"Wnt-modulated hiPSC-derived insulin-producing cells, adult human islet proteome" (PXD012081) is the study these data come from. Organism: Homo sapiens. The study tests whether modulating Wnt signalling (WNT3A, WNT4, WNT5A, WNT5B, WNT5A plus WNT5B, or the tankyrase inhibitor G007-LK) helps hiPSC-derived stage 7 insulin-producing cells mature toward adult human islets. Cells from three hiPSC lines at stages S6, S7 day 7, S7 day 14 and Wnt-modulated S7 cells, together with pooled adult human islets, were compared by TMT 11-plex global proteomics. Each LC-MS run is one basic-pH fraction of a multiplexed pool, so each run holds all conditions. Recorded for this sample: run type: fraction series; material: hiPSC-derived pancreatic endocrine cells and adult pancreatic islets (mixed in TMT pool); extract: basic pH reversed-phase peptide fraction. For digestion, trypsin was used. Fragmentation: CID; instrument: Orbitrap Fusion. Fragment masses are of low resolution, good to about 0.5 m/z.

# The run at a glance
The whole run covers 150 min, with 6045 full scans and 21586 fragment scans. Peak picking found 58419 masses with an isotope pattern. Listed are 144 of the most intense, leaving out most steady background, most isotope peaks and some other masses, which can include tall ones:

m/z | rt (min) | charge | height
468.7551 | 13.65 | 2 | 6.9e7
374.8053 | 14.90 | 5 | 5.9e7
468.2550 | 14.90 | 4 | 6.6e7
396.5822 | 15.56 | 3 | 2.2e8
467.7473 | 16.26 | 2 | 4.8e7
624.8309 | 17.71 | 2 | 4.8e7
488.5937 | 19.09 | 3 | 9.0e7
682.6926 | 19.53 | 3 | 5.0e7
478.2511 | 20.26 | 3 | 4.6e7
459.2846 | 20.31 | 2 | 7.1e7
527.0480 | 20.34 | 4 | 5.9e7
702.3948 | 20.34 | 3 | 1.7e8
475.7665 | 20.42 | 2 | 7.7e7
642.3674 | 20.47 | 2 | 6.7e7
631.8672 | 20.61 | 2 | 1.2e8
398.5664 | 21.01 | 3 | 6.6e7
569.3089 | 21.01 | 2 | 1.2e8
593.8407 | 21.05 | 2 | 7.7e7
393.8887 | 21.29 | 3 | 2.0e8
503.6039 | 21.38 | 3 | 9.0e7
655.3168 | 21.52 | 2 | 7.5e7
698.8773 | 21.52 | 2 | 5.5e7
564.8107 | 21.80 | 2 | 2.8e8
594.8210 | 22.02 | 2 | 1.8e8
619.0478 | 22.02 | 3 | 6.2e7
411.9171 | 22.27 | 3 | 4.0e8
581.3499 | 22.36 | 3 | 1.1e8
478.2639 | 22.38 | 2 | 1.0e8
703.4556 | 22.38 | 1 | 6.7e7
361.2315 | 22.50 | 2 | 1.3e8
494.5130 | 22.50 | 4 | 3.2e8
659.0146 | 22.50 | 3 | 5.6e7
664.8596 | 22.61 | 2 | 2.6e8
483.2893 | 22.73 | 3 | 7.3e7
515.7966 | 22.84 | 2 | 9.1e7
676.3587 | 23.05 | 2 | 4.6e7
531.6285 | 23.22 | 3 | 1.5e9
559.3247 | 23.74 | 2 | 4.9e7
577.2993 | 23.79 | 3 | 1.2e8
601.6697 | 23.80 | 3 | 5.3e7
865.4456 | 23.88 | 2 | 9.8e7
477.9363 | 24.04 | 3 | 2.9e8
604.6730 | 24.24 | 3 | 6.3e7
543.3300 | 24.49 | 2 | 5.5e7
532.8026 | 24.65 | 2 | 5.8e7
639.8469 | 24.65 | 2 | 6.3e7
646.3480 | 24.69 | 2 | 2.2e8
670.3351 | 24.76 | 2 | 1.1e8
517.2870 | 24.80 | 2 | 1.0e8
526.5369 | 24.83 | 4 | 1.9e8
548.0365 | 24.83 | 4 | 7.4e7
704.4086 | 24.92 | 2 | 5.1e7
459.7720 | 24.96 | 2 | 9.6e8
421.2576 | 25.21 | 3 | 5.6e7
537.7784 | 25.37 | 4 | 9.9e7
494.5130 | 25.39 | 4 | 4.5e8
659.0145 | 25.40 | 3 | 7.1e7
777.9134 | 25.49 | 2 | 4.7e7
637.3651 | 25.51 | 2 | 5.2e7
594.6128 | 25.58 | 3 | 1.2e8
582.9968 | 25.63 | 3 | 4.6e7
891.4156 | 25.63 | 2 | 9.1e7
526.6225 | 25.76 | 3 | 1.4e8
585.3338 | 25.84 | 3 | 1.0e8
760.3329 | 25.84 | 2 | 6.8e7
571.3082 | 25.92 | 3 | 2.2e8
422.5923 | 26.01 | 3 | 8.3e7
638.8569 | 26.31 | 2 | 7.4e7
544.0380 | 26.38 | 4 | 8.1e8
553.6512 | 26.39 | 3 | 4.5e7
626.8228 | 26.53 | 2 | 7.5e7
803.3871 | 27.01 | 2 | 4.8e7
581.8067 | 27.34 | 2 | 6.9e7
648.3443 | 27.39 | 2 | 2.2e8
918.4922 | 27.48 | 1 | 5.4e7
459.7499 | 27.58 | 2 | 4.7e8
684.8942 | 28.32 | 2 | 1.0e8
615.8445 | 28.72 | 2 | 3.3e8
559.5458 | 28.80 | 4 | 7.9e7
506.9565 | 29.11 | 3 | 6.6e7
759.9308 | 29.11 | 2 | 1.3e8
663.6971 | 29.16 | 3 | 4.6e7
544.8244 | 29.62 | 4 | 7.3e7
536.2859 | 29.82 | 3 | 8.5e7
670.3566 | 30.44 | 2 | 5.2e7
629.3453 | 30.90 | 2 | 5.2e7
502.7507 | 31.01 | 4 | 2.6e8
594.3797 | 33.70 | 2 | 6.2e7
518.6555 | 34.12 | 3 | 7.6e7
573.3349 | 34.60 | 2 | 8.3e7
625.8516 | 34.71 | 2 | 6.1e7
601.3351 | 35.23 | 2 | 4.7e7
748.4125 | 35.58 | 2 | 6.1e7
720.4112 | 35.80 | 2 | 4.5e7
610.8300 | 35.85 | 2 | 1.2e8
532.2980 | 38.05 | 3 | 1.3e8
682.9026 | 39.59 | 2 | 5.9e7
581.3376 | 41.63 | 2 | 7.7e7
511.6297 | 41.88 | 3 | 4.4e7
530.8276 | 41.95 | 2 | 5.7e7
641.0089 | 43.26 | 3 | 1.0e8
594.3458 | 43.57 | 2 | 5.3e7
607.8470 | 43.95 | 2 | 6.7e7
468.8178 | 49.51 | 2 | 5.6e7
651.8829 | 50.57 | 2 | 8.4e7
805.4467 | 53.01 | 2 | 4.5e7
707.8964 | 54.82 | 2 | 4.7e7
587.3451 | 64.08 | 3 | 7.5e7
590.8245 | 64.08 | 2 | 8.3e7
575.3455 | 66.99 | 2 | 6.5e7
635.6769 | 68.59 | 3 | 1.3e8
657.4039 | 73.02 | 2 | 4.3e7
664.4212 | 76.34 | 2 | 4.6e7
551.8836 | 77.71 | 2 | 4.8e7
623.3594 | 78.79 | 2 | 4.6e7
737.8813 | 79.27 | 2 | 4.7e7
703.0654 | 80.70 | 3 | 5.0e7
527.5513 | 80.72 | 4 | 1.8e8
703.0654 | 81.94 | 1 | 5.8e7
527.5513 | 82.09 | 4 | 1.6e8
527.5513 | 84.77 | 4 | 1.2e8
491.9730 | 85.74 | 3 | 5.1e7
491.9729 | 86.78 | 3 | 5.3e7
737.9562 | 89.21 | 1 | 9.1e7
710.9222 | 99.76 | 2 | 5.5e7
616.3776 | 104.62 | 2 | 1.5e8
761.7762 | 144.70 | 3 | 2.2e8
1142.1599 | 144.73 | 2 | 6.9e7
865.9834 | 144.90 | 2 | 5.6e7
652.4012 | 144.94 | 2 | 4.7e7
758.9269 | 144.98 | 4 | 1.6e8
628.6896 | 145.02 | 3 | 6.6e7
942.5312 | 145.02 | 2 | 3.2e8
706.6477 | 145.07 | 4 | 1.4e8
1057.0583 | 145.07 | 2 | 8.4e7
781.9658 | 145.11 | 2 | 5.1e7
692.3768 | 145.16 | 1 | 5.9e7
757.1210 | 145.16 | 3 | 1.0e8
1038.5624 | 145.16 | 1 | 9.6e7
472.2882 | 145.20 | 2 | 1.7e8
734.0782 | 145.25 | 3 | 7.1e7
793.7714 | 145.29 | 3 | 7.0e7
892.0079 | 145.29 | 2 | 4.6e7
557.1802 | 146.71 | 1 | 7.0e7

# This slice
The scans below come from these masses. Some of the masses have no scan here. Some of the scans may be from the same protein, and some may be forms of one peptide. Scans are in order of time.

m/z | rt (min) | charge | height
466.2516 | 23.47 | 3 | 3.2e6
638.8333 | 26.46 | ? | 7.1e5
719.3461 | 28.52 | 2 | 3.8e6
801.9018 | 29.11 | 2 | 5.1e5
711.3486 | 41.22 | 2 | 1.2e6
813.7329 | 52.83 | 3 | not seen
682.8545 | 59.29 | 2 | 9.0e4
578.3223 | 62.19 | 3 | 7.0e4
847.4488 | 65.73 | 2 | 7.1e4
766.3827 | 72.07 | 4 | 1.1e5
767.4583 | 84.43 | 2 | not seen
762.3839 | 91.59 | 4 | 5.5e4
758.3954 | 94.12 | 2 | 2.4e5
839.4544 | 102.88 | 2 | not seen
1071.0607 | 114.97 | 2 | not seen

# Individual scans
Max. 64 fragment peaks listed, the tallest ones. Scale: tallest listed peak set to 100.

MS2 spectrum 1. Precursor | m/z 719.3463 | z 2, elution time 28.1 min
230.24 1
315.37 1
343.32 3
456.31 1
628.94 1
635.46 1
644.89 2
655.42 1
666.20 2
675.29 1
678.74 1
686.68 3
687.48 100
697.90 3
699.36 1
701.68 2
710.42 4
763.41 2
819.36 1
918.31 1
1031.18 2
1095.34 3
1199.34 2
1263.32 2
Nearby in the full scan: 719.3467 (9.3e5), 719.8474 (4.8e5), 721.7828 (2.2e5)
Annotated peaks: 1095.34 (y8) | 343.32 (b1 +[TMT6plex]-I) | 456.31 (b2 +I) | 763.41 (b4 +M[Oxidation]C[Carbamidomethyl]) | 710.42 (parent-H2O²⁺)
ID: [TMT6plex]-IIM[Oxidation]C[Carbamidomethyl]PQC[Carbamidomethyl]DR, 0.90
Source protein: Anoctamin-6 (ANO6, Q4KMQ2)

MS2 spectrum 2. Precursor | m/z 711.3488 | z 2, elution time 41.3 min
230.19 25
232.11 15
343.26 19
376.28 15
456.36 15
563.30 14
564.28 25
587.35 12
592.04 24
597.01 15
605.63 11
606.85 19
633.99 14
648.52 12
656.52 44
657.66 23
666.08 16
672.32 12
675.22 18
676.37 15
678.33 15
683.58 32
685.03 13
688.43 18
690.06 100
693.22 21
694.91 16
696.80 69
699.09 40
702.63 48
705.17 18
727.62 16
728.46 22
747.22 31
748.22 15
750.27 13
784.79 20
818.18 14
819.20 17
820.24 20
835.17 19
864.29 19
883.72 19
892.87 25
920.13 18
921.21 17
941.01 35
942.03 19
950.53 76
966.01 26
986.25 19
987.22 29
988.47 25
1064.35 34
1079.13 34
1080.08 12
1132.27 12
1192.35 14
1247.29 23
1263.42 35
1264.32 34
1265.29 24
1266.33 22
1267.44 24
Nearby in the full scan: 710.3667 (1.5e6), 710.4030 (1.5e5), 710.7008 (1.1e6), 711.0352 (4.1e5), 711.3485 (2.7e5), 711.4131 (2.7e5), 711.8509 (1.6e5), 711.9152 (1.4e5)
Compared with scan 1, the neutral mass is about 16.00 Da lighter. Recurring here: that scan's b1. Moved by the same mass: that scan's b4 to 747.22, y8 to 1079.13.
Annotated peaks: 675.22 (y5) | 835.17 (y6 +C[Carbamidomethyl]) | 966.01 (y7 +M) | 1079.13 (y8 +I) | 343.26 (b1 +[TMT6plex]-I) | 587.35 (b3 +IM) | 747.22 (b4 +C[Carbamidomethyl]) | 1132.27 (b7 +PQC[Carbamidomethyl]) | 1247.29 (b8 +D) | 748.22 (b4 iso1) | 1080.08 (y8 iso1)
ID: [TMT6plex]-IIMC[Carbamidomethyl]PQC[Carbamidomethyl]DR, 0.90
Source protein: Anoctamin-6 (ANO6, Q4KMQ2)

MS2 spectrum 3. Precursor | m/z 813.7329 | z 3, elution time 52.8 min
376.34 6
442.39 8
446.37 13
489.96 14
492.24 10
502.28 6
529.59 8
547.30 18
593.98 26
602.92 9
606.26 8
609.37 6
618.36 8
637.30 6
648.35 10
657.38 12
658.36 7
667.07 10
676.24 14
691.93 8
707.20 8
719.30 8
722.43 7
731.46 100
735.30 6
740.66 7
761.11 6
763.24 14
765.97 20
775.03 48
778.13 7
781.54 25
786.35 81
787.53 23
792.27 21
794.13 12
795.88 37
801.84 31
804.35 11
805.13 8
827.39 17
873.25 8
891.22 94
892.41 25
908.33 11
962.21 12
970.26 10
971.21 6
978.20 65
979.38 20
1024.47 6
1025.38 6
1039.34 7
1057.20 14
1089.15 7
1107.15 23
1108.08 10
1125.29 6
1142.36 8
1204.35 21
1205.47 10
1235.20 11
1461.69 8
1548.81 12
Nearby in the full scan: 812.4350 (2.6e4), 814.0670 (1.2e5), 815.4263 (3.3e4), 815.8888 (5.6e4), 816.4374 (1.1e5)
Annotated peaks: 492.24 (y4) | 606.26 (y5 +N) | 707.20 (y6 +T) | 794.13 (y7 +S) | 891.22 (y8 +P) | 978.20 (y9 +S) | 1107.15 (y10 +E) | 1235.20 (y11 +Q) | 618.36 (y11²⁺) | 691.93 (y12²⁺ +F) | 735.30 (y13²⁺ +S) | 827.39 (y15²⁺ +PS) | 657.38 (b4) | 786.35 (b5 +E) | 970.26 (b7 +PS) | 1057.20 (b8 +S) | 1204.35 (b9 +F) | 667.07 (b10²⁺ +Q) | 1461.69 (b11 +E) | 731.46 (b11²⁺) | 775.03 (b12²⁺ +S) | 873.25 (y8-H2O) | 1039.34 (b8-H2O) | 722.43 (b11-H2O²⁺) | 908.33 (b15-H2O²⁺) | 658.36 (b4 iso1) | 787.53 (b5 iso1) | 892.41 (y8 iso1) | 971.21 (b7 iso1) | 979.38 (y9 iso1) | 1108.08 (y10 iso1) | 1205.47 (b9 iso1)
ID: [TMT6plex]-VLSQEPSSFQESPSTNTESR, 0.99
Source protein: Chromodomain-helicase-DNA-binding protein 6 (CHD6, Q8TD26)

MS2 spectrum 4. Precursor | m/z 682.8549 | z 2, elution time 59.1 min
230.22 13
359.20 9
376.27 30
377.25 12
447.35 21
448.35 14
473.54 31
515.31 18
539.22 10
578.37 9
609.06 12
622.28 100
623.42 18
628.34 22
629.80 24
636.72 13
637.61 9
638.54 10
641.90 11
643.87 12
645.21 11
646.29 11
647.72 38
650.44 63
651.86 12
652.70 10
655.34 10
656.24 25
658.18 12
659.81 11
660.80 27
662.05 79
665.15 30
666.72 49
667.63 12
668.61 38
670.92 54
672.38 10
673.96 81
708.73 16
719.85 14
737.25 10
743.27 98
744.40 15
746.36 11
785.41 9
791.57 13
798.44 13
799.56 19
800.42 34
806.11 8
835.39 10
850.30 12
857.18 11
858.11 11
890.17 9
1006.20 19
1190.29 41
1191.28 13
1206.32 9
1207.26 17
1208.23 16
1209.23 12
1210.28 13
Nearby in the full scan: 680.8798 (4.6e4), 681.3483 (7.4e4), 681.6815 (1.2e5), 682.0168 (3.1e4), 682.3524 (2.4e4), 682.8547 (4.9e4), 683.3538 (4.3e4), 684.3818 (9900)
Annotated peaks: 622.28 (y5) | 737.25 (y6 +D) | 850.30 (y7 +L) | 359.20 (b1 +[TMT6plex]-E) | 515.31 (b3 +GV) | 628.34 (b4 +L) | 743.27 (b5 +D) | 1190.29 (b9) | 673.96 (parent-H2O²⁺) | 623.42 (y5 iso1) | 744.40 (b5 iso1) | 1191.28 (b9 iso1)
ID: [TMT6plex]-EGVLDFNADR, 0.99
Source protein: Centrosomal protein of 78 kDa (CEP78, Q5JTW2)

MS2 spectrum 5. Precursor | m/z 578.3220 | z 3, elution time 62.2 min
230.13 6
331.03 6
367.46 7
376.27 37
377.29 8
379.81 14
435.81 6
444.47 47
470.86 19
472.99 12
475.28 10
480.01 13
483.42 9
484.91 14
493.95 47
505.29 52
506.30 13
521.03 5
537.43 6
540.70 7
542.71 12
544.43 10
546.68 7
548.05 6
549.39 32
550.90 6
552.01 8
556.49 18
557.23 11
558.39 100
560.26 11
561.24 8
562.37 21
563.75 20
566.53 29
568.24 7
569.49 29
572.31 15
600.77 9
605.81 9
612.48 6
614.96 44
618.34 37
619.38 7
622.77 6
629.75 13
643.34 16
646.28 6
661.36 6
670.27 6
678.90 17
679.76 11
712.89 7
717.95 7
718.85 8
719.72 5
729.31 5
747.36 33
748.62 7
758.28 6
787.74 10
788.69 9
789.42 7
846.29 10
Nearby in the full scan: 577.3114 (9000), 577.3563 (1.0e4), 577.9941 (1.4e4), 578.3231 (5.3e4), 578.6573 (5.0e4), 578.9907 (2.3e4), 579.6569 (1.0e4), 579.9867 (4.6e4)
Annotated peaks: 376.27 (y1 +K[TMT6plex]) | 505.29 (y2 +E) | 618.34 (y3 +I) | 747.36 (y4 +E) | 643.34 (b3 +[TMT6plex]-LYH) | 758.28 (b4 +N[Deamidated]) | 379.81 (b4²⁺) | 444.47 (b5²⁺ +E) | 493.95 (b6²⁺ +V) | 558.39 (b7²⁺ +E) | 614.96 (b8²⁺ +I) | 484.91 (b6-H2O²⁺) | 549.39 (b7-H2O²⁺) | 572.31 (parent-H2O³⁺) | 377.29 (y1 iso1) | 619.38 (y3 iso1)
ID: [TMT6plex]-LYHN[Deamidated]EVEIEK[TMT6plex], 0.98
Source protein: Structural maintenance of chromosomes protein 1A (SMC1A, Q14683)

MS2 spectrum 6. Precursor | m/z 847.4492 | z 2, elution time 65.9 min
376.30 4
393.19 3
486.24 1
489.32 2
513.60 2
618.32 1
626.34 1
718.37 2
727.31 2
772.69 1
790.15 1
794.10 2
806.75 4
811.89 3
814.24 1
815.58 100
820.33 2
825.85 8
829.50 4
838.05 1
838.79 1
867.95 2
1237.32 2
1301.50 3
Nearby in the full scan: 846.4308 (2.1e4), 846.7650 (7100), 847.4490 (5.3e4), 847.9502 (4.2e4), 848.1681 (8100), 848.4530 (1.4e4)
Annotated peaks: 393.19 (y3 +AFR) | 486.24 (b2 +[TMT6plex]-QQ) | 727.31 (b4 +LQ) | 1301.50 (b9) | 376.30 (y3-NH3)
ID: [TMT6plex]-QQLQLM[Oxidation]AQDAFR, 0.90
Source protein: Death domain-associated protein 6 (DAXX, Q9UER7)

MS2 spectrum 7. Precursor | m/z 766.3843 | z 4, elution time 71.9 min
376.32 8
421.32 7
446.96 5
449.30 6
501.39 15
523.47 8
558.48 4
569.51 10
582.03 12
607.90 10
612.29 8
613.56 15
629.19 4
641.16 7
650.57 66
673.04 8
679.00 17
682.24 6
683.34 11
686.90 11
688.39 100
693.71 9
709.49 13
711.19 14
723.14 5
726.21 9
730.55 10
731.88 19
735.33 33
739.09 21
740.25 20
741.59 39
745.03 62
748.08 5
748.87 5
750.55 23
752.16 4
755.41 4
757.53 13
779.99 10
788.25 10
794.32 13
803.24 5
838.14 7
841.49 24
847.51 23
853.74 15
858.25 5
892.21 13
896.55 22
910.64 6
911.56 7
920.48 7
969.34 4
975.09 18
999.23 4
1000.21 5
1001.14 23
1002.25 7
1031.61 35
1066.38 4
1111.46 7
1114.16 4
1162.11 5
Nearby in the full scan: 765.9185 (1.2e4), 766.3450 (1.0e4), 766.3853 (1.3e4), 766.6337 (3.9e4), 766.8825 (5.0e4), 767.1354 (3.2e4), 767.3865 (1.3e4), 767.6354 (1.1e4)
Annotated peaks: 376.32 (y1 +K[TMT6plex]) | 683.34 (y3 +C[Carbamidomethyl]M[Oxidation]) | 841.49 (y5 +TG) | 421.32 (y5²⁺) | 1001.14 (y6 +C[Carbamidomethyl]) | 501.39 (y6²⁺) | 582.03 (b8²⁺) | 686.90 (b10²⁺ +PL) | 779.99 (b11²⁺ +W) | 569.51 (b12³⁺ +M[Oxidation]) | 607.90 (b13³⁺ +D) | 975.09 (b14²⁺ +Q) | 650.57 (b14³⁺) | 1031.61 (b15²⁺ +L) | 688.39 (b15³⁺) | 1111.46 (b16²⁺ +C[Carbamidomethyl]) | 741.59 (b16³⁺) | 1162.11 (b17²⁺ +T) | 794.32 (b18³⁺ +G) | 847.51 (b19³⁺ +C[Carbamidomethyl]) | 896.55 (b20³⁺ +M[Oxidation]) | 1002.25 (y6 iso1)
ID: [TMT6plex]-RTPLQHEAPLWM[Oxidation]DQLC[Carbamidomethyl]TGC[Carbamidomethyl]M[Oxidation]K[TMT6plex], 0.99
Source protein: 5'-nucleotidase domain-containing protein 2 (NT5DC2, Q9H857)

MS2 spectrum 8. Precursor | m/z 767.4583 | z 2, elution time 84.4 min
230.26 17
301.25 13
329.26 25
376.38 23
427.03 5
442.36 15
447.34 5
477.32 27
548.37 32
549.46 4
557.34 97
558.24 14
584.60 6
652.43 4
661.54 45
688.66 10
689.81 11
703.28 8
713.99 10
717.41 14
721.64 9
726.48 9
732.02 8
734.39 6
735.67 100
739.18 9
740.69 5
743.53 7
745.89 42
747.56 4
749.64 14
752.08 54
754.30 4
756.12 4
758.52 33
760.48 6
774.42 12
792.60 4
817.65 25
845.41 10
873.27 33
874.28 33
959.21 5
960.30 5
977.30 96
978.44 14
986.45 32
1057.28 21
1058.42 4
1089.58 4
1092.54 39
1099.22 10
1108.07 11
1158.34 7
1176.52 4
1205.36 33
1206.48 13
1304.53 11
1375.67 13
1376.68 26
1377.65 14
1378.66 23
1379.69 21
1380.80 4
Annotated peaks: 376.38 (y1 +K[TMT6plex]) | 477.32 (y2 +T) | 548.37 (y3 +A) | 661.54 (y4 +L) | 760.48 (y5 +V) | 817.65 (y6 +G) | 977.30 (y7 +C[Carbamidomethyl]) | 1092.54 (y8 +D) | 1205.36 (y9 +I) | 329.26 (b1 +[TMT6plex]-V) | 442.36 (b2 +I) | 557.34 (b3 +D) | 717.41 (b4 +C[Carbamidomethyl]) | 774.42 (b5 +G) | 873.27 (b6 +V) | 986.45 (b7 +L) | 743.53 (y5-NH3) | 301.25 (a1) | 758.52 (parent-H2O²⁺) | 549.46 (y3 iso1) | 558.24 (b3 iso1) | 978.44 (y7 iso1) | 1206.48 (y9 iso1)
ID: [TMT6plex]-VIDC[Carbamidomethyl]GVLATK[TMT6plex], 0.99
Source protein: NK-tumor recognition protein (NKTR, P30414)

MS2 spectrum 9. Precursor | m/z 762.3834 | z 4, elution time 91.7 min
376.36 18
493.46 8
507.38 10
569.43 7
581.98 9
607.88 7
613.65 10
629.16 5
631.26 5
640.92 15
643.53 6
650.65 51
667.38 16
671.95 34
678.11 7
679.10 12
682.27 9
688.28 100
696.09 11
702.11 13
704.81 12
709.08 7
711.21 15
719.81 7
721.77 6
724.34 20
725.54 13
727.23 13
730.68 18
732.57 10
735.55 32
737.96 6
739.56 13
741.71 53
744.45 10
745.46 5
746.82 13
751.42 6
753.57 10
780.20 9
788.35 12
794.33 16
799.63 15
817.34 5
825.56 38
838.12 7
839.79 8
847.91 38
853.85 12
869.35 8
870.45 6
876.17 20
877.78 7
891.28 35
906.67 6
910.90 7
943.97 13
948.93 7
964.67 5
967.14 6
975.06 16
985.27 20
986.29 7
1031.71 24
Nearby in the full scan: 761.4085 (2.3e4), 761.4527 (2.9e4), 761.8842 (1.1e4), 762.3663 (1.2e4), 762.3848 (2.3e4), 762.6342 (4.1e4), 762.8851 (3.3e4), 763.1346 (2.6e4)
Compared with scan 7, this peptide measures about 16.00 Da lighter. Recurring here: scan 7's b8²⁺, b11²⁺, b14²⁺, b14³⁺, b15²⁺, b15³⁺, b18³⁺ and y1. Shifted by that mass, divided by the ion's charge: scan 7's b20³⁺ to 891.28, y3 to 667.38, y6²⁺ to 493.46.
Annotated peaks: 376.36 (y1 +K[TMT6plex]) | 507.38 (y2 +M) | 667.38 (y3 +C[Carbamidomethyl]) | 724.34 (y4 +G) | 493.46 (y6²⁺ +C[Carbamidomethyl]T) | 838.12 (y11²⁺) | 581.98 (b8²⁺) | 780.20 (b11²⁺ +PLW) | 853.85 (b12²⁺ +M[Oxidation]) | 975.06 (b14²⁺ +DQ) | 650.65 (b14³⁺) | 1031.71 (b15²⁺ +L) | 688.28 (b15³⁺) | 794.33 (b18³⁺ +C[Carbamidomethyl]TG) | 891.28 (b20³⁺ +C[Carbamidomethyl]M) | 741.71 (y16³⁺ or b16³⁺) | 825.56 (y5 or b5) | 725.54 (y4 iso1)
ID: [TMT6plex]-RTPLQHEAPLWM[Oxidation]DQLC[Carbamidomethyl]TGC[Carbamidomethyl]MK[TMT6plex], 0.99
Source protein: 5'-nucleotidase domain-containing protein 2 (NT5DC2, Q9H857)

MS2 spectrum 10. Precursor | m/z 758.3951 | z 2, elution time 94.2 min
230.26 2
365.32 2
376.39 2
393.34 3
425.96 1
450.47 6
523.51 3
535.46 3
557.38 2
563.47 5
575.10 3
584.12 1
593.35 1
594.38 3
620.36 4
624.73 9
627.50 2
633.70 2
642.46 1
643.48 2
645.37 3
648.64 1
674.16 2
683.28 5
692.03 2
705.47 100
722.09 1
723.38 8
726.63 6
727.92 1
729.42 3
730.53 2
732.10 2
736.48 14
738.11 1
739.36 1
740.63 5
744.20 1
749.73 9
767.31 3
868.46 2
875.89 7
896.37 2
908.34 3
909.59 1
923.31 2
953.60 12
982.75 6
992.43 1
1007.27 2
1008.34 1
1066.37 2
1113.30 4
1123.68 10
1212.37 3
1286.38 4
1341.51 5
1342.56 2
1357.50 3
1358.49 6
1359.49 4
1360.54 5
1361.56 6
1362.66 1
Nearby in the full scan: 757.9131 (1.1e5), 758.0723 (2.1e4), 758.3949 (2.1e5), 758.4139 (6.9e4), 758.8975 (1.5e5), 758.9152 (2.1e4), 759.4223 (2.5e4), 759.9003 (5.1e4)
Annotated peaks: 953.60 (y8) | 1123.68 (y10 +GI) | 393.34 (b1 +[TMT6plex]-Y) | 450.47 (b2 +G) | 563.47 (b3 +I) | 620.36 (b4 +G) | 982.75 (b7 +FTN) | 535.46 (a3) | 749.73 (parent-H2O²⁺)
ID: [TMT6plex]-YGIGFTNMVER, 0.99
Source protein: G/T mismatch-specific thymine DNA glycosylase (TDG, Q13569)

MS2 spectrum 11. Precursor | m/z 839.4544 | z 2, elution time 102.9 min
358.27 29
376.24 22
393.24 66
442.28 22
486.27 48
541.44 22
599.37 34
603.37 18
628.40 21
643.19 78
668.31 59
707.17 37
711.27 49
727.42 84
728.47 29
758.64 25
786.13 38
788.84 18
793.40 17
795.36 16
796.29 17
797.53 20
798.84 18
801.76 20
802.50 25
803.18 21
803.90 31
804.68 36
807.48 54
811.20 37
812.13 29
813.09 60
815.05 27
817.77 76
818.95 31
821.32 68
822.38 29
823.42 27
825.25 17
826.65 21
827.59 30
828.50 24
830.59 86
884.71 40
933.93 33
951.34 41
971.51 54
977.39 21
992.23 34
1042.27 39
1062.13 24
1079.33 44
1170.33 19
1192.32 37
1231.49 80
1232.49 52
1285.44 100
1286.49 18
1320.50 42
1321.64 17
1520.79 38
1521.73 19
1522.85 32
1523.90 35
Compared with scan 6, this peptide measures about 15.99 Da lighter. The peaks in common include scan 6's b2, b4 and y3. Shifted by that mass: that scan's b9 to 1285.44.
Annotated peaks: 393.24 (y3 +AFR) | 707.17 (y6 +AQD) | 951.34 (y8 +LM) | 1079.33 (y9 +Q) | 1192.32 (y10 +L) | 1320.50 (y11 +Q) | 358.27 (b1 +[TMT6plex]-Q) | 486.27 (b2 +Q) | 599.37 (b3 +L) | 727.42 (b4 +Q) | 971.51 (b6 +LM) | 1042.27 (b7 +A) | 1170.33 (b8 +Q) | 1285.44 (b9 +D) | 830.59 (parent-H2O²⁺) | 728.47 (b4 iso1) | 1286.49 (b9 iso1) | 1321.64 (y11 iso1)
ID: [TMT6plex]-QQLQLMAQDAFR, 0.99
Source protein: Death domain-associated protein 6 (DAXX, Q9UER7)

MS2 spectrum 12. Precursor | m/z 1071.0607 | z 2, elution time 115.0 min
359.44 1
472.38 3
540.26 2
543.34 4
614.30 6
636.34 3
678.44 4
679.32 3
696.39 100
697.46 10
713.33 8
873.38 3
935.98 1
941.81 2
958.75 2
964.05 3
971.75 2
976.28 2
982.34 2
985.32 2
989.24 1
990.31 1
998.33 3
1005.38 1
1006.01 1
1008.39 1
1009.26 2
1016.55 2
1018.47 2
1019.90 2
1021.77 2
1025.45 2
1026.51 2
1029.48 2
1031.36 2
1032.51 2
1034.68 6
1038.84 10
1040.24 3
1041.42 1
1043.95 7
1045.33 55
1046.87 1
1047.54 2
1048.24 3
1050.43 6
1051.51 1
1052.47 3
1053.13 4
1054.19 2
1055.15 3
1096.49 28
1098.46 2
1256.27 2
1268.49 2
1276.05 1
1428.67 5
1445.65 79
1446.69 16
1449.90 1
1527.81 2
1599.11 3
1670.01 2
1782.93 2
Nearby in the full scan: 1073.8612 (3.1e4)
Annotated peaks: 696.39 (y6) | 1096.49 (y10) | 1428.67 (y13 +C[Carbamidomethyl]GD) | 1670.01 (y16 +AAV) | 472.38 (b2 +[TMT6plex]-EL) | 543.34 (b3 +A) | 614.30 (b4 +A) | 713.33 (b5 +V) | 873.38 (b6 +C[Carbamidomethyl]) | 1045.33 (b8 +GD) | 1445.65 (b12) | 678.44 (y6-H2O) | 697.46 (y6 iso1) | 1446.69 (b12 iso1)
ID: [TMT6plex]-ELAAVC[Carbamidomethyl]GDPSTDPPLLTR, 0.90
Source protein: 5-taurinomethyluridine-[tRNA] synthase subunit GTPB3, mitochondrial (GTPBP3, Q969Y2)

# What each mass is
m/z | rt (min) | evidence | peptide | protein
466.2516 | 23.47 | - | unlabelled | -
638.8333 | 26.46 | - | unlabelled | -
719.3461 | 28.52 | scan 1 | [TMT6plex]-IIM[Oxidation]C[Carbamidomethyl]PQC[Carbamidomethyl]DR | ANO6
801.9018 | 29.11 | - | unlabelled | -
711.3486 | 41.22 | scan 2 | [TMT6plex]-IIMC[Carbamidomethyl]PQC[Carbamidomethyl]DR | ANO6
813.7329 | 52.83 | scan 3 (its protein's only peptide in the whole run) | [TMT6plex]-VLSQEPSSFQESPSTNTESR | CHD6 (rests on one peptide)
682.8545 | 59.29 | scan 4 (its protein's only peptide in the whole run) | [TMT6plex]-EGVLDFNADR | CEP78 (rests on one peptide)
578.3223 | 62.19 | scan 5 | [TMT6plex]-LYHN[Deamidated]EVEIEK[TMT6plex] | SMC1A
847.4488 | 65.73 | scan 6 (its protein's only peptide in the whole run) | [TMT6plex]-QQLQLM[Oxidation]AQDAFR | DAXX (rests on one peptide)
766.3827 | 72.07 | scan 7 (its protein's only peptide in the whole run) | [TMT6plex]-RTPLQHEAPLWM[Oxidation]DQLC[Carbamidomethyl]TGC[Carbamidomethyl]M[Oxidation]K[TMT6plex] | NT5DC2 (rests on one peptide)
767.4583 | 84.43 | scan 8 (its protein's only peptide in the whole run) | [TMT6plex]-VIDC[Carbamidomethyl]GVLATK[TMT6plex] | NKTR (rests on one peptide)
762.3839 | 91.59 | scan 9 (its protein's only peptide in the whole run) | [TMT6plex]-RTPLQHEAPLWM[Oxidation]DQLC[Carbamidomethyl]TGC[Carbamidomethyl]MK[TMT6plex] | NT5DC2 (rests on one peptide)
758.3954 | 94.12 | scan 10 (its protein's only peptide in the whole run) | [TMT6plex]-YGIGFTNMVER | TDG (rests on one peptide)
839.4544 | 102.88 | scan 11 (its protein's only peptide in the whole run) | [TMT6plex]-QQLQLMAQDAFR | DAXX (rests on one peptide)
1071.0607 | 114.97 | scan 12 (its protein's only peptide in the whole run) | [TMT6plex]-ELAAVC[Carbamidomethyl]GDPSTDPPLLTR | GTPBP3 (rests on one peptide)